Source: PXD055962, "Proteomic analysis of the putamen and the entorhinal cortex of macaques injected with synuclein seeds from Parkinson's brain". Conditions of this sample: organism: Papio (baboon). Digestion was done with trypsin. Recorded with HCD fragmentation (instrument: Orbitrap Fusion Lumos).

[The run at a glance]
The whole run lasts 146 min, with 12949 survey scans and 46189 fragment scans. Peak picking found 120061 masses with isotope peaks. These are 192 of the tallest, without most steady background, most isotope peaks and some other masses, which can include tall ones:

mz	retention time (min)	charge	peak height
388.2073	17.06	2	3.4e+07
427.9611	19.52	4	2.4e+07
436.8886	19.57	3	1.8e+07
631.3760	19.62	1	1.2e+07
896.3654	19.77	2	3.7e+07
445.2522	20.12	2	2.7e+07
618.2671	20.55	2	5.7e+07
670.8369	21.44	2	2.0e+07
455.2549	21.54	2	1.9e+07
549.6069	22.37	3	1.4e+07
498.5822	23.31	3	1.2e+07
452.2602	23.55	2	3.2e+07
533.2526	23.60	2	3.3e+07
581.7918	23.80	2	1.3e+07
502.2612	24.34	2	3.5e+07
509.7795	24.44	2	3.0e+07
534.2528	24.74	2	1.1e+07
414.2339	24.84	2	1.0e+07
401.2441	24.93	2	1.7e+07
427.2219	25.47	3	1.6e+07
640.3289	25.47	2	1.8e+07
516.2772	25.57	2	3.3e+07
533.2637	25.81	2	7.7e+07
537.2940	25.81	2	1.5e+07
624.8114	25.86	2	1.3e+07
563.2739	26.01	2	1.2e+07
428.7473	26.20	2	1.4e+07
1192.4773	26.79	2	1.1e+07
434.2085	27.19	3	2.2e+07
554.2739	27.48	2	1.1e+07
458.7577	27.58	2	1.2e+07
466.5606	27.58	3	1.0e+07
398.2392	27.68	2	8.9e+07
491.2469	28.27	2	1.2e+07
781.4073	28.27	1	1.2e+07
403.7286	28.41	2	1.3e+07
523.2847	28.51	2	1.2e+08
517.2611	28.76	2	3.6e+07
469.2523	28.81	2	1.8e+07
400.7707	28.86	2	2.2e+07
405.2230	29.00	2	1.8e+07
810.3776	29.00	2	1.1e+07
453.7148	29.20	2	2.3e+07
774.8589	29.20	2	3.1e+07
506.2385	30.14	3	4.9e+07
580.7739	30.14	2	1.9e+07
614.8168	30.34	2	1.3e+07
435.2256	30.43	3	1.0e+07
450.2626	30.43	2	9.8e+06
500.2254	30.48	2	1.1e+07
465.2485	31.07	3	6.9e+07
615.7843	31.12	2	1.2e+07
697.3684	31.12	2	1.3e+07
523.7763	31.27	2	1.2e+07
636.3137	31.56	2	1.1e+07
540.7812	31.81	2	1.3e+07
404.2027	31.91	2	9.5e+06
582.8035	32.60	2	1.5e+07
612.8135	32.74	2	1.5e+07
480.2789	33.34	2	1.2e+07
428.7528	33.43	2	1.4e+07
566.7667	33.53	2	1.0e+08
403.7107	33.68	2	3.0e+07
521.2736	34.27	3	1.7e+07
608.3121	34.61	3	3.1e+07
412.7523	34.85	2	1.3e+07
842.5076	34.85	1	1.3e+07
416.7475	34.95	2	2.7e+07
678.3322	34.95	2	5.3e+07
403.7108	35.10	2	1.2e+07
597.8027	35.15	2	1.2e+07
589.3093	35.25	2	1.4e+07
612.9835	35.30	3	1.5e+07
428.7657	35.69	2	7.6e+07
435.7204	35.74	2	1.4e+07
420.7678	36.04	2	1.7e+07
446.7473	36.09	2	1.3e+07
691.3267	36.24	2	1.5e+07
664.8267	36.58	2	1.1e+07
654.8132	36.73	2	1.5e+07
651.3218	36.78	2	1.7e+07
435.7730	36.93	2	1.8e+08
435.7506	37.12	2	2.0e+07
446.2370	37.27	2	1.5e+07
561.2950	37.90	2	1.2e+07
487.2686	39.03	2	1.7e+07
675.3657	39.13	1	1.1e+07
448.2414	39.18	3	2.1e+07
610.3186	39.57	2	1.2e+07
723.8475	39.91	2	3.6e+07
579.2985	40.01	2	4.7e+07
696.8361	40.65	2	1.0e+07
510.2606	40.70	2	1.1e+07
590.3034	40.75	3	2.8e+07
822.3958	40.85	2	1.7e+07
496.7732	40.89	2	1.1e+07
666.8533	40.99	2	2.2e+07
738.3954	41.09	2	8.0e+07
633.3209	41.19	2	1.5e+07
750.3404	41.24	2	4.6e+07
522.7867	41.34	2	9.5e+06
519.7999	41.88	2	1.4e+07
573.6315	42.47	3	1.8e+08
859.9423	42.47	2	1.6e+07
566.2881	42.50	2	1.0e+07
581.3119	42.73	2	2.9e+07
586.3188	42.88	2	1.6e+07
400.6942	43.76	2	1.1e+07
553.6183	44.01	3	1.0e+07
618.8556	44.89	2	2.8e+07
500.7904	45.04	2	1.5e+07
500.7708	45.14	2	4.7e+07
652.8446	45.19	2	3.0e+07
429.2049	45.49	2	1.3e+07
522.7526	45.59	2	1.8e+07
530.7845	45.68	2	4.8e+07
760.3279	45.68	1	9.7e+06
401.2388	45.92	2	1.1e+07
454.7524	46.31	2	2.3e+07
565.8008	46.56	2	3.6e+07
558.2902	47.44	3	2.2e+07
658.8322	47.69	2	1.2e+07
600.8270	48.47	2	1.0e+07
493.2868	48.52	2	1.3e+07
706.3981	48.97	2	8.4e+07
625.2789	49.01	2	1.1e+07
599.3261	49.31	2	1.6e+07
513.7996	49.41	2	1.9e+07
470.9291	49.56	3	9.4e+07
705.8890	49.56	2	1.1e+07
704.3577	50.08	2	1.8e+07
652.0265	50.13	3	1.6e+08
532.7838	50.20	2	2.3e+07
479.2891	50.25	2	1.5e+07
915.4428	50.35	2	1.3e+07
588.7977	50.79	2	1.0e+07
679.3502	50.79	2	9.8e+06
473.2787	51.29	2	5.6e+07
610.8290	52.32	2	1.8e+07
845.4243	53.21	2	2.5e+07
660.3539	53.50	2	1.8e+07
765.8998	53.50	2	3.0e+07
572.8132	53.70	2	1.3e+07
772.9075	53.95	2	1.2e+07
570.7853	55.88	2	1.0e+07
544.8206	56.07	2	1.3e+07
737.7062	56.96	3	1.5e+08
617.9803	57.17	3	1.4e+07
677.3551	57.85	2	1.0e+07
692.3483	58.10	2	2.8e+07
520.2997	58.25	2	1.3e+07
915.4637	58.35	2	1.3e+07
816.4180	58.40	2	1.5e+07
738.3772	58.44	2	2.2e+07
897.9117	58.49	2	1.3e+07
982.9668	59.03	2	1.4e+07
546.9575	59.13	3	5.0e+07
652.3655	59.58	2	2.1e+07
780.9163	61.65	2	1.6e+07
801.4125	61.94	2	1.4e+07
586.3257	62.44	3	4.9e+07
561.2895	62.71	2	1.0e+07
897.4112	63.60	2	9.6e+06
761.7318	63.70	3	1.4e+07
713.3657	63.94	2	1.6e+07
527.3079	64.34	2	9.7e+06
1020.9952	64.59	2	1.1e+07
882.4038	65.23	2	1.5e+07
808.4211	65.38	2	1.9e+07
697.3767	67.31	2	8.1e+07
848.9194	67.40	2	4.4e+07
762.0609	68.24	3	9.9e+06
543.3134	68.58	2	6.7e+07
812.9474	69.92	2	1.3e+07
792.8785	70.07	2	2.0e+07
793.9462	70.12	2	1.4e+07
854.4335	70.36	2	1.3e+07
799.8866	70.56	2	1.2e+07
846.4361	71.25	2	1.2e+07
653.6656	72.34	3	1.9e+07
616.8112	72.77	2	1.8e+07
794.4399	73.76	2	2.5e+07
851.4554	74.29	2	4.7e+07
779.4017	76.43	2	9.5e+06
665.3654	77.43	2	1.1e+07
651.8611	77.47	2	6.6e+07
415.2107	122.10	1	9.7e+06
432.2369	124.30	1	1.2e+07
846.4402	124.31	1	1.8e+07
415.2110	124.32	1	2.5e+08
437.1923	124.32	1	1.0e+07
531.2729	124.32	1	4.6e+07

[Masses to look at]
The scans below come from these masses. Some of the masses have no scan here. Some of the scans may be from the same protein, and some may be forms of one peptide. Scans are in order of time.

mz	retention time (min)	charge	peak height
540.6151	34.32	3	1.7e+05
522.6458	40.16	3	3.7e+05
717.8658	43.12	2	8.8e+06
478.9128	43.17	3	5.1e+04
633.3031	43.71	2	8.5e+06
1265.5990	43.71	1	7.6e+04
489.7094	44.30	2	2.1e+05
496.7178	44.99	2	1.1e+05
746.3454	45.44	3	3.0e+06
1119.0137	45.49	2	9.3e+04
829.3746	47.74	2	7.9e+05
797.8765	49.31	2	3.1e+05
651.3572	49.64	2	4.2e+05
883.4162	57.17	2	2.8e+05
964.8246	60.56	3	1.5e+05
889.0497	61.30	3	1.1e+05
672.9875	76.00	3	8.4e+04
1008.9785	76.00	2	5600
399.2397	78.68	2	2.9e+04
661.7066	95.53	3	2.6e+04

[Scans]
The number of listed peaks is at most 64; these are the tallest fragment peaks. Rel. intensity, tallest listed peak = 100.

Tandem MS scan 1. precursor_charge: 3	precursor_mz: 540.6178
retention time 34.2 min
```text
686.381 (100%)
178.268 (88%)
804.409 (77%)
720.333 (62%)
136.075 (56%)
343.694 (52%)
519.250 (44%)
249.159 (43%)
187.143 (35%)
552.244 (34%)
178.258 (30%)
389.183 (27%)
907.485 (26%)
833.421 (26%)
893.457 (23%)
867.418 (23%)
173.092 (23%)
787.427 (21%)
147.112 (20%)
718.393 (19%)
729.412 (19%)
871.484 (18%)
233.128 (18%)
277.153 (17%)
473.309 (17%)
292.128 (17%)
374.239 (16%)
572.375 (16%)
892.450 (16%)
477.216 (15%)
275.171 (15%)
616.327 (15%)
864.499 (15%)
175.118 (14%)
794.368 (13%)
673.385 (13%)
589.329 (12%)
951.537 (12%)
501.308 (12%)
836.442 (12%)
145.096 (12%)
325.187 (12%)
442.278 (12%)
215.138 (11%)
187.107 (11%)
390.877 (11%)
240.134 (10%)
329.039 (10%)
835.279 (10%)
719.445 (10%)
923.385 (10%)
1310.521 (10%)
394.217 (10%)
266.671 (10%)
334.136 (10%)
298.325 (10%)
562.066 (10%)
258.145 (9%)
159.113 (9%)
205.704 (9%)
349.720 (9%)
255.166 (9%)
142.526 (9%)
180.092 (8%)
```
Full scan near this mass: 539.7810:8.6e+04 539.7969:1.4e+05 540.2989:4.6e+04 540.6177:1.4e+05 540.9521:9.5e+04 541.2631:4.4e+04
Proposed peptide: PYQYPALTPEQK[Carbamidomethyl]K (prob. 55%); else PYQYPALTPEQKK[Carbamidomethyl] (prob. 20%)
Fragment annotation, assuming the first:
mz,ion
136.075,imm Y
147.112,y1
233.128,a2
343.694,y5++
389.183,b3
394.217,y6++
442.278,y3-H2O
552.244,b4
589.329,y4
686.381,y5
720.333,b6
787.427,y6
833.421,b7

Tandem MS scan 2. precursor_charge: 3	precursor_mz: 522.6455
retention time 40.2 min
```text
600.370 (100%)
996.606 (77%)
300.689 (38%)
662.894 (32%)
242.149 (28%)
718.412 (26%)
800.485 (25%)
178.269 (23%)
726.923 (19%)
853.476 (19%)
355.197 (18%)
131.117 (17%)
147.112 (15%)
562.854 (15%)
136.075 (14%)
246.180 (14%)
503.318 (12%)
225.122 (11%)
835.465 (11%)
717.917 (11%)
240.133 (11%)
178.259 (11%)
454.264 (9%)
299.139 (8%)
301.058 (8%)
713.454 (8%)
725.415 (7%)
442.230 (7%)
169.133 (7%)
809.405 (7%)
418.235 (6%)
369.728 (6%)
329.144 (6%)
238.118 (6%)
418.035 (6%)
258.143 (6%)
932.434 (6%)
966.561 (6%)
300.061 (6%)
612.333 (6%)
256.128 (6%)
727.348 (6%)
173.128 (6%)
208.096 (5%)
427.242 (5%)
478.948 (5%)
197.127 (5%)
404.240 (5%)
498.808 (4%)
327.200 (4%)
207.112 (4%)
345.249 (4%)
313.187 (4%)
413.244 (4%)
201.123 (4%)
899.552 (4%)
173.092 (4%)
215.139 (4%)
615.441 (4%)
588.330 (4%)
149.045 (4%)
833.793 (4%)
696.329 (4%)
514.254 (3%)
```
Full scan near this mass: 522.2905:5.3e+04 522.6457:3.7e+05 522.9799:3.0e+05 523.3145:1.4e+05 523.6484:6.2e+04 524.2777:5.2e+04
Proposed peptide: IQAEKPVSIPSAVVK (prob. 99%)
Fragment annotation:
mz,ion
147.112,y1
169.133,PV-CO internal
173.128,y3++
197.127,PV internal
201.123,SI internal
225.122,b2-NH3
238.118,PSA-H2O internal
240.133,EK-H2O internal
242.149,b2
246.180,y2
256.128,PSA internal
258.143,EK internal
300.689,y6++
313.187,b3
329.144,QAE internal
345.249,y3
355.197,EKP internal
418.235,b8-H2O++
427.242,b8++
442.230,b4
454.264,EKPV internal
498.808,y10++
503.318,y5
562.854,y11++
600.370,y6
662.894,y13++
713.454,y7
717.917,y14-H2O++
718.412,y14-NH3++
726.923,y14++
800.485,y8
835.465,b8-H2O
853.476,b8
899.552,y9
966.561,b9
996.606,y10

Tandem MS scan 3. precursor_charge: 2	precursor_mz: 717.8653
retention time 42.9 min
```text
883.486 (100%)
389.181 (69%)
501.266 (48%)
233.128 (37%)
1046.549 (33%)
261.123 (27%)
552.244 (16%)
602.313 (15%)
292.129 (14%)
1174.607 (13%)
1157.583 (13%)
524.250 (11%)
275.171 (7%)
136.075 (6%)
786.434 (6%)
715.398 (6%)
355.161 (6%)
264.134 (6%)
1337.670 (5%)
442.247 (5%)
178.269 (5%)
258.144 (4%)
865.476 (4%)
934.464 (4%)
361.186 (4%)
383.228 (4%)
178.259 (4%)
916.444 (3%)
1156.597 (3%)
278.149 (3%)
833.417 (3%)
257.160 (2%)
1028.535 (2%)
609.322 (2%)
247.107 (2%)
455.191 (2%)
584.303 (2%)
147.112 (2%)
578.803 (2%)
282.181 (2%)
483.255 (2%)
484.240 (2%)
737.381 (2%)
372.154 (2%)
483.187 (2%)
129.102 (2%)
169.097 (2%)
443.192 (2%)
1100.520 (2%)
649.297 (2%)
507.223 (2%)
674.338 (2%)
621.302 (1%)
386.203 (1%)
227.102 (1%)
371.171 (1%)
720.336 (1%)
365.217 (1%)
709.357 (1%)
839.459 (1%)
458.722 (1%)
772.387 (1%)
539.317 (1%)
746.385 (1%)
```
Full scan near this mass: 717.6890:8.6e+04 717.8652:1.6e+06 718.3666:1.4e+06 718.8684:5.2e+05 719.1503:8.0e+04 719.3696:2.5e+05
Proposed peptide: PYQYPALTPEQK (prob. 99%)
Fragment annotation:
mz,ion
129.102,y1-H2O
136.075,imm Y
147.112,y1
169.097,PA internal
227.102,PE internal
233.128,a2
257.160,y2-H2O
258.144,y2-NH3
261.123,b2
264.134,YQ-CO internal
275.171,y2
282.181,PAL internal
292.129,YQ internal
355.161,PEQ internal
361.186,a3
371.171,b3-H2O
372.154,b3-NH3
383.228,PALT internal
386.203,y3-H2O
389.181,b3
442.247,y8++
455.191,YQY internal
483.255,y4-H2O
484.240,y4-NH3
501.266,y4
524.250,a4
552.244,b4
578.803,y10-H2O++
584.303,y5-H2O
602.313,y5
609.322,PALTPE internal
621.302,a5
649.297,b5
709.357,precursor-NH3++
715.398,y6
720.336,b6
786.434,y7
833.417,b7
865.476,y8-H2O
883.486,y8
934.464,b8
1028.535,y9-H2O
1046.549,y9
1156.597,y10-H2O
1157.583,y10-NH3
1174.607,y10
1337.670,y11

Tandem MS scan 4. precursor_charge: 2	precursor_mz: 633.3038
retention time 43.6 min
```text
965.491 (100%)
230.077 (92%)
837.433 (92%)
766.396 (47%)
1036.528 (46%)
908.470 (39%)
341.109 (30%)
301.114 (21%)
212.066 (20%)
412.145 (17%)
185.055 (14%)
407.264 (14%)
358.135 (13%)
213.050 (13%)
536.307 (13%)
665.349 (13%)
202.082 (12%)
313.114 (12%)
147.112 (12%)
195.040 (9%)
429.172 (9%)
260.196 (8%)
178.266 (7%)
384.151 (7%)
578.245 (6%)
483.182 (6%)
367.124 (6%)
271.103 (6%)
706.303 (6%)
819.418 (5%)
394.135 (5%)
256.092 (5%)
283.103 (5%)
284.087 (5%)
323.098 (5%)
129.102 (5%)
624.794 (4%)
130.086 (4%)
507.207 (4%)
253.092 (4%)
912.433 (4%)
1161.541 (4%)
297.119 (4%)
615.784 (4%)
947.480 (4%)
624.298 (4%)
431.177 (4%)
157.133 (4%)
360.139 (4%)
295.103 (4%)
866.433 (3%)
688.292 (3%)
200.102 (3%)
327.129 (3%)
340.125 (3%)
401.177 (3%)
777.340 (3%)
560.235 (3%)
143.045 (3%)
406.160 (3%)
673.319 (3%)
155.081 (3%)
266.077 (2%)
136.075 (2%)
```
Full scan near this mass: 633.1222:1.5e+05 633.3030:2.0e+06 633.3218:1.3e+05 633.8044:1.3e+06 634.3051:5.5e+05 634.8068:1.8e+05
Proposed peptide: DNAGAATEEFIK (prob. 99%)
Fragment annotation:
mz,ion
129.102,y1-H2O
130.086,y1-NH3
147.112,y1
200.102,AGA internal
202.082,a2
212.066,b2-H2O
213.050,b2-NH3
230.077,b2
260.196,y2
283.103,b3-H2O
284.087,b3-NH3
301.114,b3
340.125,b4-H2O
341.109,b4-NH3
358.135,b4
360.139,TEE internal
401.177,a5
406.160,EEF internal
407.264,y3
412.145,b5-NH3
429.172,b5
431.177,ATEE internal
483.182,b6-NH3
507.207,TEEF internal
536.307,y4
624.298,precursor-H2O++
624.794,precursor-NH3++
665.349,y5
766.396,y6
819.418,y7-H2O
837.433,y7
908.470,y8
947.480,y9-H2O
965.491,y9
1036.528,y10

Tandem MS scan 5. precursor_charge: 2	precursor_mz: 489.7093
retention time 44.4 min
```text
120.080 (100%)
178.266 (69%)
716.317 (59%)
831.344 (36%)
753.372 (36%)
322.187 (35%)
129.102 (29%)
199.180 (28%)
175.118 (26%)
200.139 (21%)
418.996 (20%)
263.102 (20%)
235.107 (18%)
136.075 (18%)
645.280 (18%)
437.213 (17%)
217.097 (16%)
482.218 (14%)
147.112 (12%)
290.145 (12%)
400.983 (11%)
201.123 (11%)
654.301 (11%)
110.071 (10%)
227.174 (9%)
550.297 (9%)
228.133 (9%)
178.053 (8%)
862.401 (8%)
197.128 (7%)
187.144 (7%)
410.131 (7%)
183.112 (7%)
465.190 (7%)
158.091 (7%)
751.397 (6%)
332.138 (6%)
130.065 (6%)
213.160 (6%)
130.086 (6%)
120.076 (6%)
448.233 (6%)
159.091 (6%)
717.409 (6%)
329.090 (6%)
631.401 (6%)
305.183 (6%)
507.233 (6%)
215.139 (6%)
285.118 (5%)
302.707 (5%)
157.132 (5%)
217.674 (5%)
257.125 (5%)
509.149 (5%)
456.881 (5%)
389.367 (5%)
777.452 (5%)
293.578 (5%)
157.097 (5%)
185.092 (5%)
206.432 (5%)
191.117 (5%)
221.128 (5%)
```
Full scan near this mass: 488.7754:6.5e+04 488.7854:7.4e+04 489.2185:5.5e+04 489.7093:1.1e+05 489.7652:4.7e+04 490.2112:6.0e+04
Proposed peptide: FDAYC[Carbamidomethyl]FR (prob. 99%)
Fragment annotation:
mz,ion
120.080,imm F
136.075,imm Y
158.091,y1-NH3
175.118,y1
235.107,a2
263.102,b2
322.187,y2
465.190,y3-NH3
482.218,y3
645.280,y4
716.317,y5
831.344,y6

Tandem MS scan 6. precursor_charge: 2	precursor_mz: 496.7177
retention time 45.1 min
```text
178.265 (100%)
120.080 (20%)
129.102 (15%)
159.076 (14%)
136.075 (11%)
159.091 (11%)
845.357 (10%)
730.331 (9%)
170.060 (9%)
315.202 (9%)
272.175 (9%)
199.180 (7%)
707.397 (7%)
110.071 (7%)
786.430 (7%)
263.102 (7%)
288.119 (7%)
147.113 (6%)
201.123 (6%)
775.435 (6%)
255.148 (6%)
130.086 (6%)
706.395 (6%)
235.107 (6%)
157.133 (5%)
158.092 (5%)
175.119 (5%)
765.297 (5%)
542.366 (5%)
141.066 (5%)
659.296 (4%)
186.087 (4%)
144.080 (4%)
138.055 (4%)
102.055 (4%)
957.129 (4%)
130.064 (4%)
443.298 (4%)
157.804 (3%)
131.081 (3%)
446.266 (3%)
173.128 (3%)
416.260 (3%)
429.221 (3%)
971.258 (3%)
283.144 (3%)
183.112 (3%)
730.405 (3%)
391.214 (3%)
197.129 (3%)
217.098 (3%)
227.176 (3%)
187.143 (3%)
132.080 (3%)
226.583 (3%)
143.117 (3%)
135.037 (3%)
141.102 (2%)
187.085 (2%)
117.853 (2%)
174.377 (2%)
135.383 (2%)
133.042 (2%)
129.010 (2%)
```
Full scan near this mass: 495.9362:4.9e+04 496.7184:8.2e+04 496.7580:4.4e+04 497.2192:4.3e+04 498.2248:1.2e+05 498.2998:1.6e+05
Relative to scan 5, this peptide measures about 14.02 Da heavier. Shared peaks include that scan's b2 and y1. Moved by the same mass: scan 5's y4 to 659.296, y5 to 730.331, y6 to 845.357.
Proposed peptide: FDAYC[Propionamide]FR (prob. 65%)
Fragment annotation:
mz,ion
120.080,imm F
136.075,imm Y
158.092,y1-NH3
175.119,y1
235.107,a2
263.102,b2
659.296,y4
730.331,y5
845.357,y6

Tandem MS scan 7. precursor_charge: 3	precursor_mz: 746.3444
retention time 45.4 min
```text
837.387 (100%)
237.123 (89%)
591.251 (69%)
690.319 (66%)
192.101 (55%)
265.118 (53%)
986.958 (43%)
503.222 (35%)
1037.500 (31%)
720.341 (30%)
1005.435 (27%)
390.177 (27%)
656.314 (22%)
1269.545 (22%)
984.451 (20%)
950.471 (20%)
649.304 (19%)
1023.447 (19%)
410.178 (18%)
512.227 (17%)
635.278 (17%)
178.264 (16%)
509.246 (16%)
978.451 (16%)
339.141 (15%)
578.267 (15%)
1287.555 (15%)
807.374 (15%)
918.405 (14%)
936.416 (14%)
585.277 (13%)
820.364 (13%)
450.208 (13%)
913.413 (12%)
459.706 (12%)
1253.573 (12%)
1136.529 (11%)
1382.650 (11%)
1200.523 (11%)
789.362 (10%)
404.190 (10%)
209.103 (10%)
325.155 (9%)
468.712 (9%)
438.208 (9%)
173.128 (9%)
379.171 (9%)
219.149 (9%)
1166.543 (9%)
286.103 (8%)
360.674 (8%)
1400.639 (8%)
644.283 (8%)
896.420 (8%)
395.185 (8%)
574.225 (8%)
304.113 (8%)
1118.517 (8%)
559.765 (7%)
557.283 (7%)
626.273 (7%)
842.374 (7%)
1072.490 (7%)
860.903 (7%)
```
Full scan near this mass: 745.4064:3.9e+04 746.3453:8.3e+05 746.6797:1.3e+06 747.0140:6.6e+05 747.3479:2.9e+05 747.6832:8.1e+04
Proposed peptide: YTPSGHAGAAASESLFVSNHAY (prob. 99%)
Fragment annotation:
mz,ion
209.103,HA internal
237.123,a2
265.118,b2
286.103,SES-H2O internal
304.113,SES internal
339.141,SNH internal
379.171,PSGH internal
390.177,y3
410.178,SNHA internal
438.208,VSNH internal
450.208,PSGHA internal
574.225,y5-NH3
591.251,y5
635.278,b14-H2O++
644.283,b14++
690.319,y6
789.362,y16-NH3++
820.364,y7-NH3
837.387,y7
842.374,b9
913.413,b10
950.471,y8
978.451,y20-NH3++
984.451,b11
986.958,y20++
1037.500,y9
1166.543,y10
1200.523,b13
1253.573,y11
1269.545,b14-H2O
1287.555,b14
1400.639,b15

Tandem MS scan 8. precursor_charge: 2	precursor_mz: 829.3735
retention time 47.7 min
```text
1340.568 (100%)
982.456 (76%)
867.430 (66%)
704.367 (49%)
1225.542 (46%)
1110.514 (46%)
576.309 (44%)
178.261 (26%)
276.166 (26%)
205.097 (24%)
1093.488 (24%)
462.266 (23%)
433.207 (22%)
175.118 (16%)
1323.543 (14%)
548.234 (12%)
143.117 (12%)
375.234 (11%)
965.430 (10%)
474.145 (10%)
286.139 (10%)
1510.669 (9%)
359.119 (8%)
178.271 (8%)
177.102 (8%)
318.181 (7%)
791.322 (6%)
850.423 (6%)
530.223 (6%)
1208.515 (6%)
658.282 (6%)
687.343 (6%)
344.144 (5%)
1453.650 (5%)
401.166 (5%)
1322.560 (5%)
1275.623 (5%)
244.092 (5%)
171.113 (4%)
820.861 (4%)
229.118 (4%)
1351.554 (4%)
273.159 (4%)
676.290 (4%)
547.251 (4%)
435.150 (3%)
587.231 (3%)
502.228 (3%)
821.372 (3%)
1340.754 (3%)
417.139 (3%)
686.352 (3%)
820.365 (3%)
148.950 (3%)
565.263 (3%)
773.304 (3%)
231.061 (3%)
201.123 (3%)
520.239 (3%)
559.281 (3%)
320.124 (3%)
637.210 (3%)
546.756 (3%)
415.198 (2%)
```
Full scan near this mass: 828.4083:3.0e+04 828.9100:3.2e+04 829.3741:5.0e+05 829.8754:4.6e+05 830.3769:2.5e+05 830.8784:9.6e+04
Proposed peptide: FGIDDQDYQNSVTR (prob. 99%)
Fragment annotation:
mz,ion
143.117,GI-CO internal
171.113,GI internal
175.118,y1
177.102,a2
201.123,VT internal
205.097,b2
229.118,ID internal
231.061,DD internal
244.092,DQ internal
276.166,y2
286.139,GID internal
318.181,b3
344.144,IDD internal
359.119,DDQ internal
375.234,y3
401.166,GIDD internal
415.198,b4-H2O
433.207,b4
462.266,y4
474.145,DDQD internal
520.239,a5
530.223,b5-H2O
546.756,y9-H2O++
547.251,y9-NH3++
548.234,b5
559.281,y5-NH3
576.309,y5
658.282,b6-H2O
676.290,b6
686.352,y6-H2O
687.343,y6-NH3
704.367,y6
773.304,b7-H2O
791.322,b7
820.365,precursor-H2O++
820.861,precursor-NH3++
867.430,y7
965.430,y8-NH3
982.456,y8
1093.488,y9-NH3
1110.514,y9
1208.515,y10-NH3
1225.542,y10
1322.560,y11-H2O
1323.543,y11-NH3
1340.568,y11
1453.650,y12
1510.669,y13

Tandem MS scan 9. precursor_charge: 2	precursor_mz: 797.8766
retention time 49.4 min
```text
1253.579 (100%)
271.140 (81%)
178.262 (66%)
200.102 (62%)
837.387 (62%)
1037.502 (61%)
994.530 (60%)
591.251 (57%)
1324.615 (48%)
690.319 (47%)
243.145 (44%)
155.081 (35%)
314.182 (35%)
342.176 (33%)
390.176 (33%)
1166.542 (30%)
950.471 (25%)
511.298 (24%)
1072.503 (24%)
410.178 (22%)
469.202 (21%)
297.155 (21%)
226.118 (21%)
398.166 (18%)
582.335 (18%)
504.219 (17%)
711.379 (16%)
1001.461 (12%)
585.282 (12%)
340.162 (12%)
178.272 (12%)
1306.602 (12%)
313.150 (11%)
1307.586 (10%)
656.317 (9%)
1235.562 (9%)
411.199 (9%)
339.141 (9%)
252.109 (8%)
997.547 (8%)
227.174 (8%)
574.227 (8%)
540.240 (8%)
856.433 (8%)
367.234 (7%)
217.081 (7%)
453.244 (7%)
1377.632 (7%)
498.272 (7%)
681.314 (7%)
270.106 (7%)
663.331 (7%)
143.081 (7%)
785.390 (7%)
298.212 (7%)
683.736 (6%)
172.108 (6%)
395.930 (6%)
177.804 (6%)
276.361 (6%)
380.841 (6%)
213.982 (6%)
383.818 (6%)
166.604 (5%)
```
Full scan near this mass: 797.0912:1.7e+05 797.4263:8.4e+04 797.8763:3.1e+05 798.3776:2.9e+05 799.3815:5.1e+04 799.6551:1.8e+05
Against scan 7, this peptide measures about 642.27 Da lighter. Recurring here: scan 7's y3, y5, y6, y7, y8, y9, y10 and y11. Shifted by that mass: scan 7's b9 to 200.102 (b3 here), b10 to 271.140 (b4 here), b11 to 342.176 (b5 here).
Proposed peptide: AGAAASESLFVSNHAY (prob. 99%)
Fragment annotation:
mz,ion
143.081,AA internal
172.108,a3
200.102,b3
217.081,SE internal
243.145,a4
252.109,NH internal
271.140,b4
314.182,a5
339.141,SNH internal
342.176,b5
390.176,y3
410.178,SNHA internal
411.199,b6-H2O
504.219,y4
540.240,b7-H2O
574.227,y5-NH3
591.251,y5
690.319,y6
837.387,y7
950.471,y8
1037.502,y9
1166.542,y10
1235.562,y11-H2O
1253.579,y11
1306.602,y12-H2O
1307.586,y12-NH3
1324.615,y12
1377.632,y13-H2O

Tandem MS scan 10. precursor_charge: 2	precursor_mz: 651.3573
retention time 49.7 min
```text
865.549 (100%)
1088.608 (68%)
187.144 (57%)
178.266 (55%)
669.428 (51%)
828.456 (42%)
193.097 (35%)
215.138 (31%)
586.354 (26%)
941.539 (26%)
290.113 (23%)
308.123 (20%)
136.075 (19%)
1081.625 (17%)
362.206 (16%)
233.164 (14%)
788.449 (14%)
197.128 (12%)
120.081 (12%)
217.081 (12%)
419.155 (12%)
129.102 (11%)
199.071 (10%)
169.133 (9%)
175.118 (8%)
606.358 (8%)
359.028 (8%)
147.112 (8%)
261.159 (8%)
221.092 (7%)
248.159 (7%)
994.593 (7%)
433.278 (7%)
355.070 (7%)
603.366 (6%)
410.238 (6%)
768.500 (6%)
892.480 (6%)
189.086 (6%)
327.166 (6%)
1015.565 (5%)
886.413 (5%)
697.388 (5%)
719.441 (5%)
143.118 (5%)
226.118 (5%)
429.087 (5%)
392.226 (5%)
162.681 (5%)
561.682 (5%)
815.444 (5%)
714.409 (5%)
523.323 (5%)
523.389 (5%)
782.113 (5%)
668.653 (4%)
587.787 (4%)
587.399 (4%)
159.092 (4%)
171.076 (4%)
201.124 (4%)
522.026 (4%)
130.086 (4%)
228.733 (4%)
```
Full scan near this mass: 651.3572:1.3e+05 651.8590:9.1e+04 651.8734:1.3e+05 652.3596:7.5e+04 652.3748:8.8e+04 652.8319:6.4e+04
Proposed peptide: GYSEPVPQAILK (prob. 99%)
Fragment annotation:
mz,ion
129.102,y1-H2O
130.086,y1-NH3
136.075,imm Y
147.112,y1
193.097,a2
221.092,b2
290.113,b3-H2O
308.123,b3
410.238,PQAI internal
419.155,b4-H2O
433.278,y8++
523.323,PQAIL internal
606.358,PVPQAI internal
669.428,y6
768.500,y7
865.549,y8
994.593,y9
1081.625,y10
Likely co-fragmented peptide: TIFINQPQLTK, charge 2, m/z 651.87; its peaks: b2 215.138, y2 248.159, b3 362.206, y5 586.354, y6 714.409, y7 828.456, y8 941.539, y9 1088.608

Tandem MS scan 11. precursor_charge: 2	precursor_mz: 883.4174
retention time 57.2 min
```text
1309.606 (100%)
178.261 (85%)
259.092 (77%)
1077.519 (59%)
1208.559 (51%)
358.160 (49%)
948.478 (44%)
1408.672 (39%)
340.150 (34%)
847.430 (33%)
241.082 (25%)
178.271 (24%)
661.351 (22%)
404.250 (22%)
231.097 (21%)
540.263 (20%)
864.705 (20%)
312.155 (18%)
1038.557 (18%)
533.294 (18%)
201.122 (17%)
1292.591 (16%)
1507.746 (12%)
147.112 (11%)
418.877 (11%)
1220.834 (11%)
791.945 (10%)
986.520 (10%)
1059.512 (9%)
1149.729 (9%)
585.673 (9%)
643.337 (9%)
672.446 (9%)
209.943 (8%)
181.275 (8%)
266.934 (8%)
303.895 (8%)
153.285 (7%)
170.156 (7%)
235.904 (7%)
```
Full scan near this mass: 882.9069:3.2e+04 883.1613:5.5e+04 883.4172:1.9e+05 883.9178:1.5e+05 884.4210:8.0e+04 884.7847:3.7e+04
Proposed peptide: EEVVTMETWQEGSLK (prob. 99%)
Fragment annotation:
mz,ion
147.112,y1
201.122,VT internal
231.097,a2
241.082,b2-H2O
259.092,b2
340.150,b3-H2O
358.160,b3
404.250,y4
533.294,y5
540.263,b5-H2O
643.337,y6-H2O
661.351,y6
847.430,y7
948.478,y8
1059.512,y9-H2O
1077.519,y9
1208.559,y10
1292.591,y11-NH3
1309.606,y11
1408.672,y12
1507.746,y13

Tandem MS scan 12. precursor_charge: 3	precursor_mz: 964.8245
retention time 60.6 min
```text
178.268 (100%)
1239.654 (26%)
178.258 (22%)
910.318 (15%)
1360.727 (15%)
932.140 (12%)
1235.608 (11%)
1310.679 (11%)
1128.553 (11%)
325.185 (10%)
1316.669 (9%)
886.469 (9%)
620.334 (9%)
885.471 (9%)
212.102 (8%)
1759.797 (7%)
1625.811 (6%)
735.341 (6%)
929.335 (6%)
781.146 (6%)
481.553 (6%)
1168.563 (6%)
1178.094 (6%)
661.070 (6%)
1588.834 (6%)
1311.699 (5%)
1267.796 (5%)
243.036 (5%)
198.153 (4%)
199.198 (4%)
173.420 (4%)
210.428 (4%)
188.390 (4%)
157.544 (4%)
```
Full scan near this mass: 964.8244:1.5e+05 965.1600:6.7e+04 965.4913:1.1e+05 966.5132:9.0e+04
Proposed peptide: VPNINVC[Carbamidomethyl]LED[Methyl]VSEVAPEKPVTTENPK (prob. 20%); else VPNINVC[Carbamidomethyl]LE[Methyl]DVSEVAPEKPVTTENPK (prob. 15%)
Fragment annotation, assuming the first:
mz,ion
325.185,PNI internal
620.334,y11++
885.471,y8
886.469,y8 13C
1128.553,y20++
1168.563,b10
1178.094,y21++
1239.654,y11
1310.679,y12
1316.669,b24-NH3++
1625.811,y15

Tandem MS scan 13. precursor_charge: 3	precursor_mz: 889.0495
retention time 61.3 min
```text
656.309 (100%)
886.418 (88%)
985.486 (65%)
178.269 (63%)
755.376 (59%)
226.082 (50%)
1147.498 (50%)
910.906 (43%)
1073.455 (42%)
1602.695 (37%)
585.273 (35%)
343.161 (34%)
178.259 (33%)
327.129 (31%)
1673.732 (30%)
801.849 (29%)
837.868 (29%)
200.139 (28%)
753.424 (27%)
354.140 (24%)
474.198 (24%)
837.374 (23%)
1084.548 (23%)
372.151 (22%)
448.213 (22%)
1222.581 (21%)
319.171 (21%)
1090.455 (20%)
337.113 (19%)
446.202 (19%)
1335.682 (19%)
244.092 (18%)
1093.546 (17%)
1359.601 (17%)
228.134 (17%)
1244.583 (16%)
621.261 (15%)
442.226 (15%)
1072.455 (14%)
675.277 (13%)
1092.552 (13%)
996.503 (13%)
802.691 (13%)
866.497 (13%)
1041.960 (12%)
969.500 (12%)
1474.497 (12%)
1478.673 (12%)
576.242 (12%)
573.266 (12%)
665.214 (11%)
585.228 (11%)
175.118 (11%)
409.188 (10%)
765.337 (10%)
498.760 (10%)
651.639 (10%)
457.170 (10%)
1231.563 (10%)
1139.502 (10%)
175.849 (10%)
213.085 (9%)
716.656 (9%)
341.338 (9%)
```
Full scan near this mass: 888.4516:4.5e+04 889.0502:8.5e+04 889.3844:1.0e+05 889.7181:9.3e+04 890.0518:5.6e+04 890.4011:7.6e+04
Proposed peptide: ENQPDNFFAGGEDC[Carbamidomethyl]VVMVAHESGR (prob. 99%)
Fragment annotation:
mz,ion
175.118,y1
213.085,PD internal
226.082,b2-H2O
244.092,b2
319.171,y3
327.129,PDN internal
354.140,b3-H2O
372.151,b3
409.188,NFF internal
448.213,y4
474.198,PDNF internal
585.273,y5
621.261,PDNFF internal
656.309,y6
755.376,y7
765.337,y21+++
801.849,y15++
837.374,y16++
886.418,y8
910.906,y17++
985.486,y9
1084.548,y10
1090.455,y20-NH3++
1147.498,y21++
1244.583,y11
1359.601,y12
1602.695,y15
1673.732,y16

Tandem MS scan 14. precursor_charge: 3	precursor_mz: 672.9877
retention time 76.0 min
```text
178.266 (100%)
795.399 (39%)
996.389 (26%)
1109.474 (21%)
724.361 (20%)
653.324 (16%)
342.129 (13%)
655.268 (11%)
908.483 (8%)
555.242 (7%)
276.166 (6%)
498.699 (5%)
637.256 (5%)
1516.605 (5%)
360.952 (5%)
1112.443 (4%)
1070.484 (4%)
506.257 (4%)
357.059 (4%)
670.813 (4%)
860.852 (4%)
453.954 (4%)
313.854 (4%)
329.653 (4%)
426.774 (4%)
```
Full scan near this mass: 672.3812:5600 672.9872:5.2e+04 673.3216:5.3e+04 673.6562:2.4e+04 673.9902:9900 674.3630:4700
Proposed peptide: HIDDSSPEDLIAAFTETR (prob. 90%)
Fragment annotation:
mz,ion
276.166,y2
342.129,PED internal
498.699,b9++
506.257,y4
555.242,b10++
637.256,b6-H2O
653.324,y5
655.268,b6
724.361,y6
795.399,y7
908.483,y8
996.389,b9
1109.474,b10

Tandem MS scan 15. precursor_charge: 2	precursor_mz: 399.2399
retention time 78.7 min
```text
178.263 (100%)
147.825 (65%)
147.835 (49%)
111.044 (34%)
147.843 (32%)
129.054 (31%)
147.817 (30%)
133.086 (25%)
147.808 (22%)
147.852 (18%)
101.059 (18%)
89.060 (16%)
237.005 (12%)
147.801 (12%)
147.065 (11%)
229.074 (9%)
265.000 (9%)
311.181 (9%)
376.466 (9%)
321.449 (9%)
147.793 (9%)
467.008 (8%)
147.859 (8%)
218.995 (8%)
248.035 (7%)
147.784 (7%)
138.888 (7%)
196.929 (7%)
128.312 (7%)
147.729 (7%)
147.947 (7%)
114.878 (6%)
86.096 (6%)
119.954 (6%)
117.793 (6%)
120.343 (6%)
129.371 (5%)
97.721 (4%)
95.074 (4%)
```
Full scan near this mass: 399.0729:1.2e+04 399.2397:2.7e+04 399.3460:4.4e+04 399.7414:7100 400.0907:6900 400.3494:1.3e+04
Proposed peptide: RPGRSPK (prob. 60%)
Fragment annotation:
mz,ion
311.181,b3

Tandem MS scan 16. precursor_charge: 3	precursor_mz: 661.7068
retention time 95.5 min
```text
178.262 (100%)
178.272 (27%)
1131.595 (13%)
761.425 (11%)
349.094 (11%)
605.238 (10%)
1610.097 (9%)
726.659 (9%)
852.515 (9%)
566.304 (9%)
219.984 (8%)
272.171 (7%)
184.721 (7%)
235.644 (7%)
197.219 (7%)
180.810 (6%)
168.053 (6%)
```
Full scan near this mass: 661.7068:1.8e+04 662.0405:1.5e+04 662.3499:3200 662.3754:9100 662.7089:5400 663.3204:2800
Proposed peptide: AALAELVALPC[Carbamidomethyl]LFTLQPR (prob. 60%)
Fragment annotation:
mz,ion
272.171,y2
566.304,y9++
761.425,y6
852.515,b9
1131.595,y9

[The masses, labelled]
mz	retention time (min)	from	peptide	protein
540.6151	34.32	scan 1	PYQYPALTPEQK[Carbamidomethyl]K (uncertain)	Fructose-bisphosphate aldolase (A0A2I3LTA4), if the peptide is right
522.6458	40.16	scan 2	IQAEKPVSIPSAVVK	RTN3
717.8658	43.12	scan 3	PYQYPALTPEQK	Fructose-bisphosphate aldolase (A0A2I3LTA4)
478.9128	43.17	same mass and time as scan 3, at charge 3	PYQYPALTPEQK	Fructose-bisphosphate aldolase (A0A2I3LTA4)
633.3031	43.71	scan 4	DNAGAATEEFIK	ALDOC
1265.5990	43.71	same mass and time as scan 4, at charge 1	DNAGAATEEFIK	ALDOC
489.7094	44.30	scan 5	FDAYC[Carbamidomethyl]FR	NCAN
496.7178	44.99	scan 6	FDAYC[Propionamide]FR (uncertain)	NCAN, if the peptide is right
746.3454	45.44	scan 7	YTPSGHAGAAASESLFVSNHAY	Fructose-bisphosphate aldolase (A0A2I3LTA4)
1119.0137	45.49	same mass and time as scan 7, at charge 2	YTPSGHAGAAASESLFVSNHAY	Fructose-bisphosphate aldolase (A0A2I3LTA4)
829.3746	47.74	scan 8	FGIDDQDYQNSVTR	PIP4K2B
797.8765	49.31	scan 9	AGAAASESLFVSNHAY	Fructose-bisphosphate aldolase (A0A2I3LTA4)
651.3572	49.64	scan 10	GYSEPVPQAILK	BTBD8
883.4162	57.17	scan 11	EEVVTMETWQEGSLK	GSTP1
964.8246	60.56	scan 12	VPNINVC[Carbamidomethyl]LED[Methyl]VSEVAPEKPVTTENPK (only a guess)	RTN3, if the peptide is right
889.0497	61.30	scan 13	ENQPDNFFAGGEDC[Carbamidomethyl]VVMVAHESGR	NCAN
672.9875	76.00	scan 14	HIDDSSPEDLIAAFTETR	RTN3
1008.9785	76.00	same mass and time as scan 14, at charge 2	HIDDSSPEDLIAAFTETR	RTN3
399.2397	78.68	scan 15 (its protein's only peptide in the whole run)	RPGRSPK (uncertain)	PRP4K, if the peptide is right (rests on one peptide)
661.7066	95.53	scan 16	AALAELVALPC[Carbamidomethyl]LFTLQPR (uncertain)	NCAN, if the peptide is right

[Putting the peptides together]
- Scans 2 and 14: 2 peptides of Reticulon (RTN3, A0A2I3LIZ9, Papio anubis). These scans cover residues 519-533 and 643-660 of its 1030 residues. Scan 12 may belong here too.
- Scans 3, 7 and 9: 3 peptides of Fructose-bisphosphate aldolase (A0A2I3LTA4, Papio anubis). These scans cover residues 2-13 and 347-368 of its 368 residues. Scan 1 may belong here too.
- Scans 5 and 13: 2 peptides of Neurocan core protein (NCAN, A0A0A0MXI6, Papio anubis). These scans cover residues 351-357 and 1170-1193 of its 1320 residues. Scans 6 and 16 may belong here too.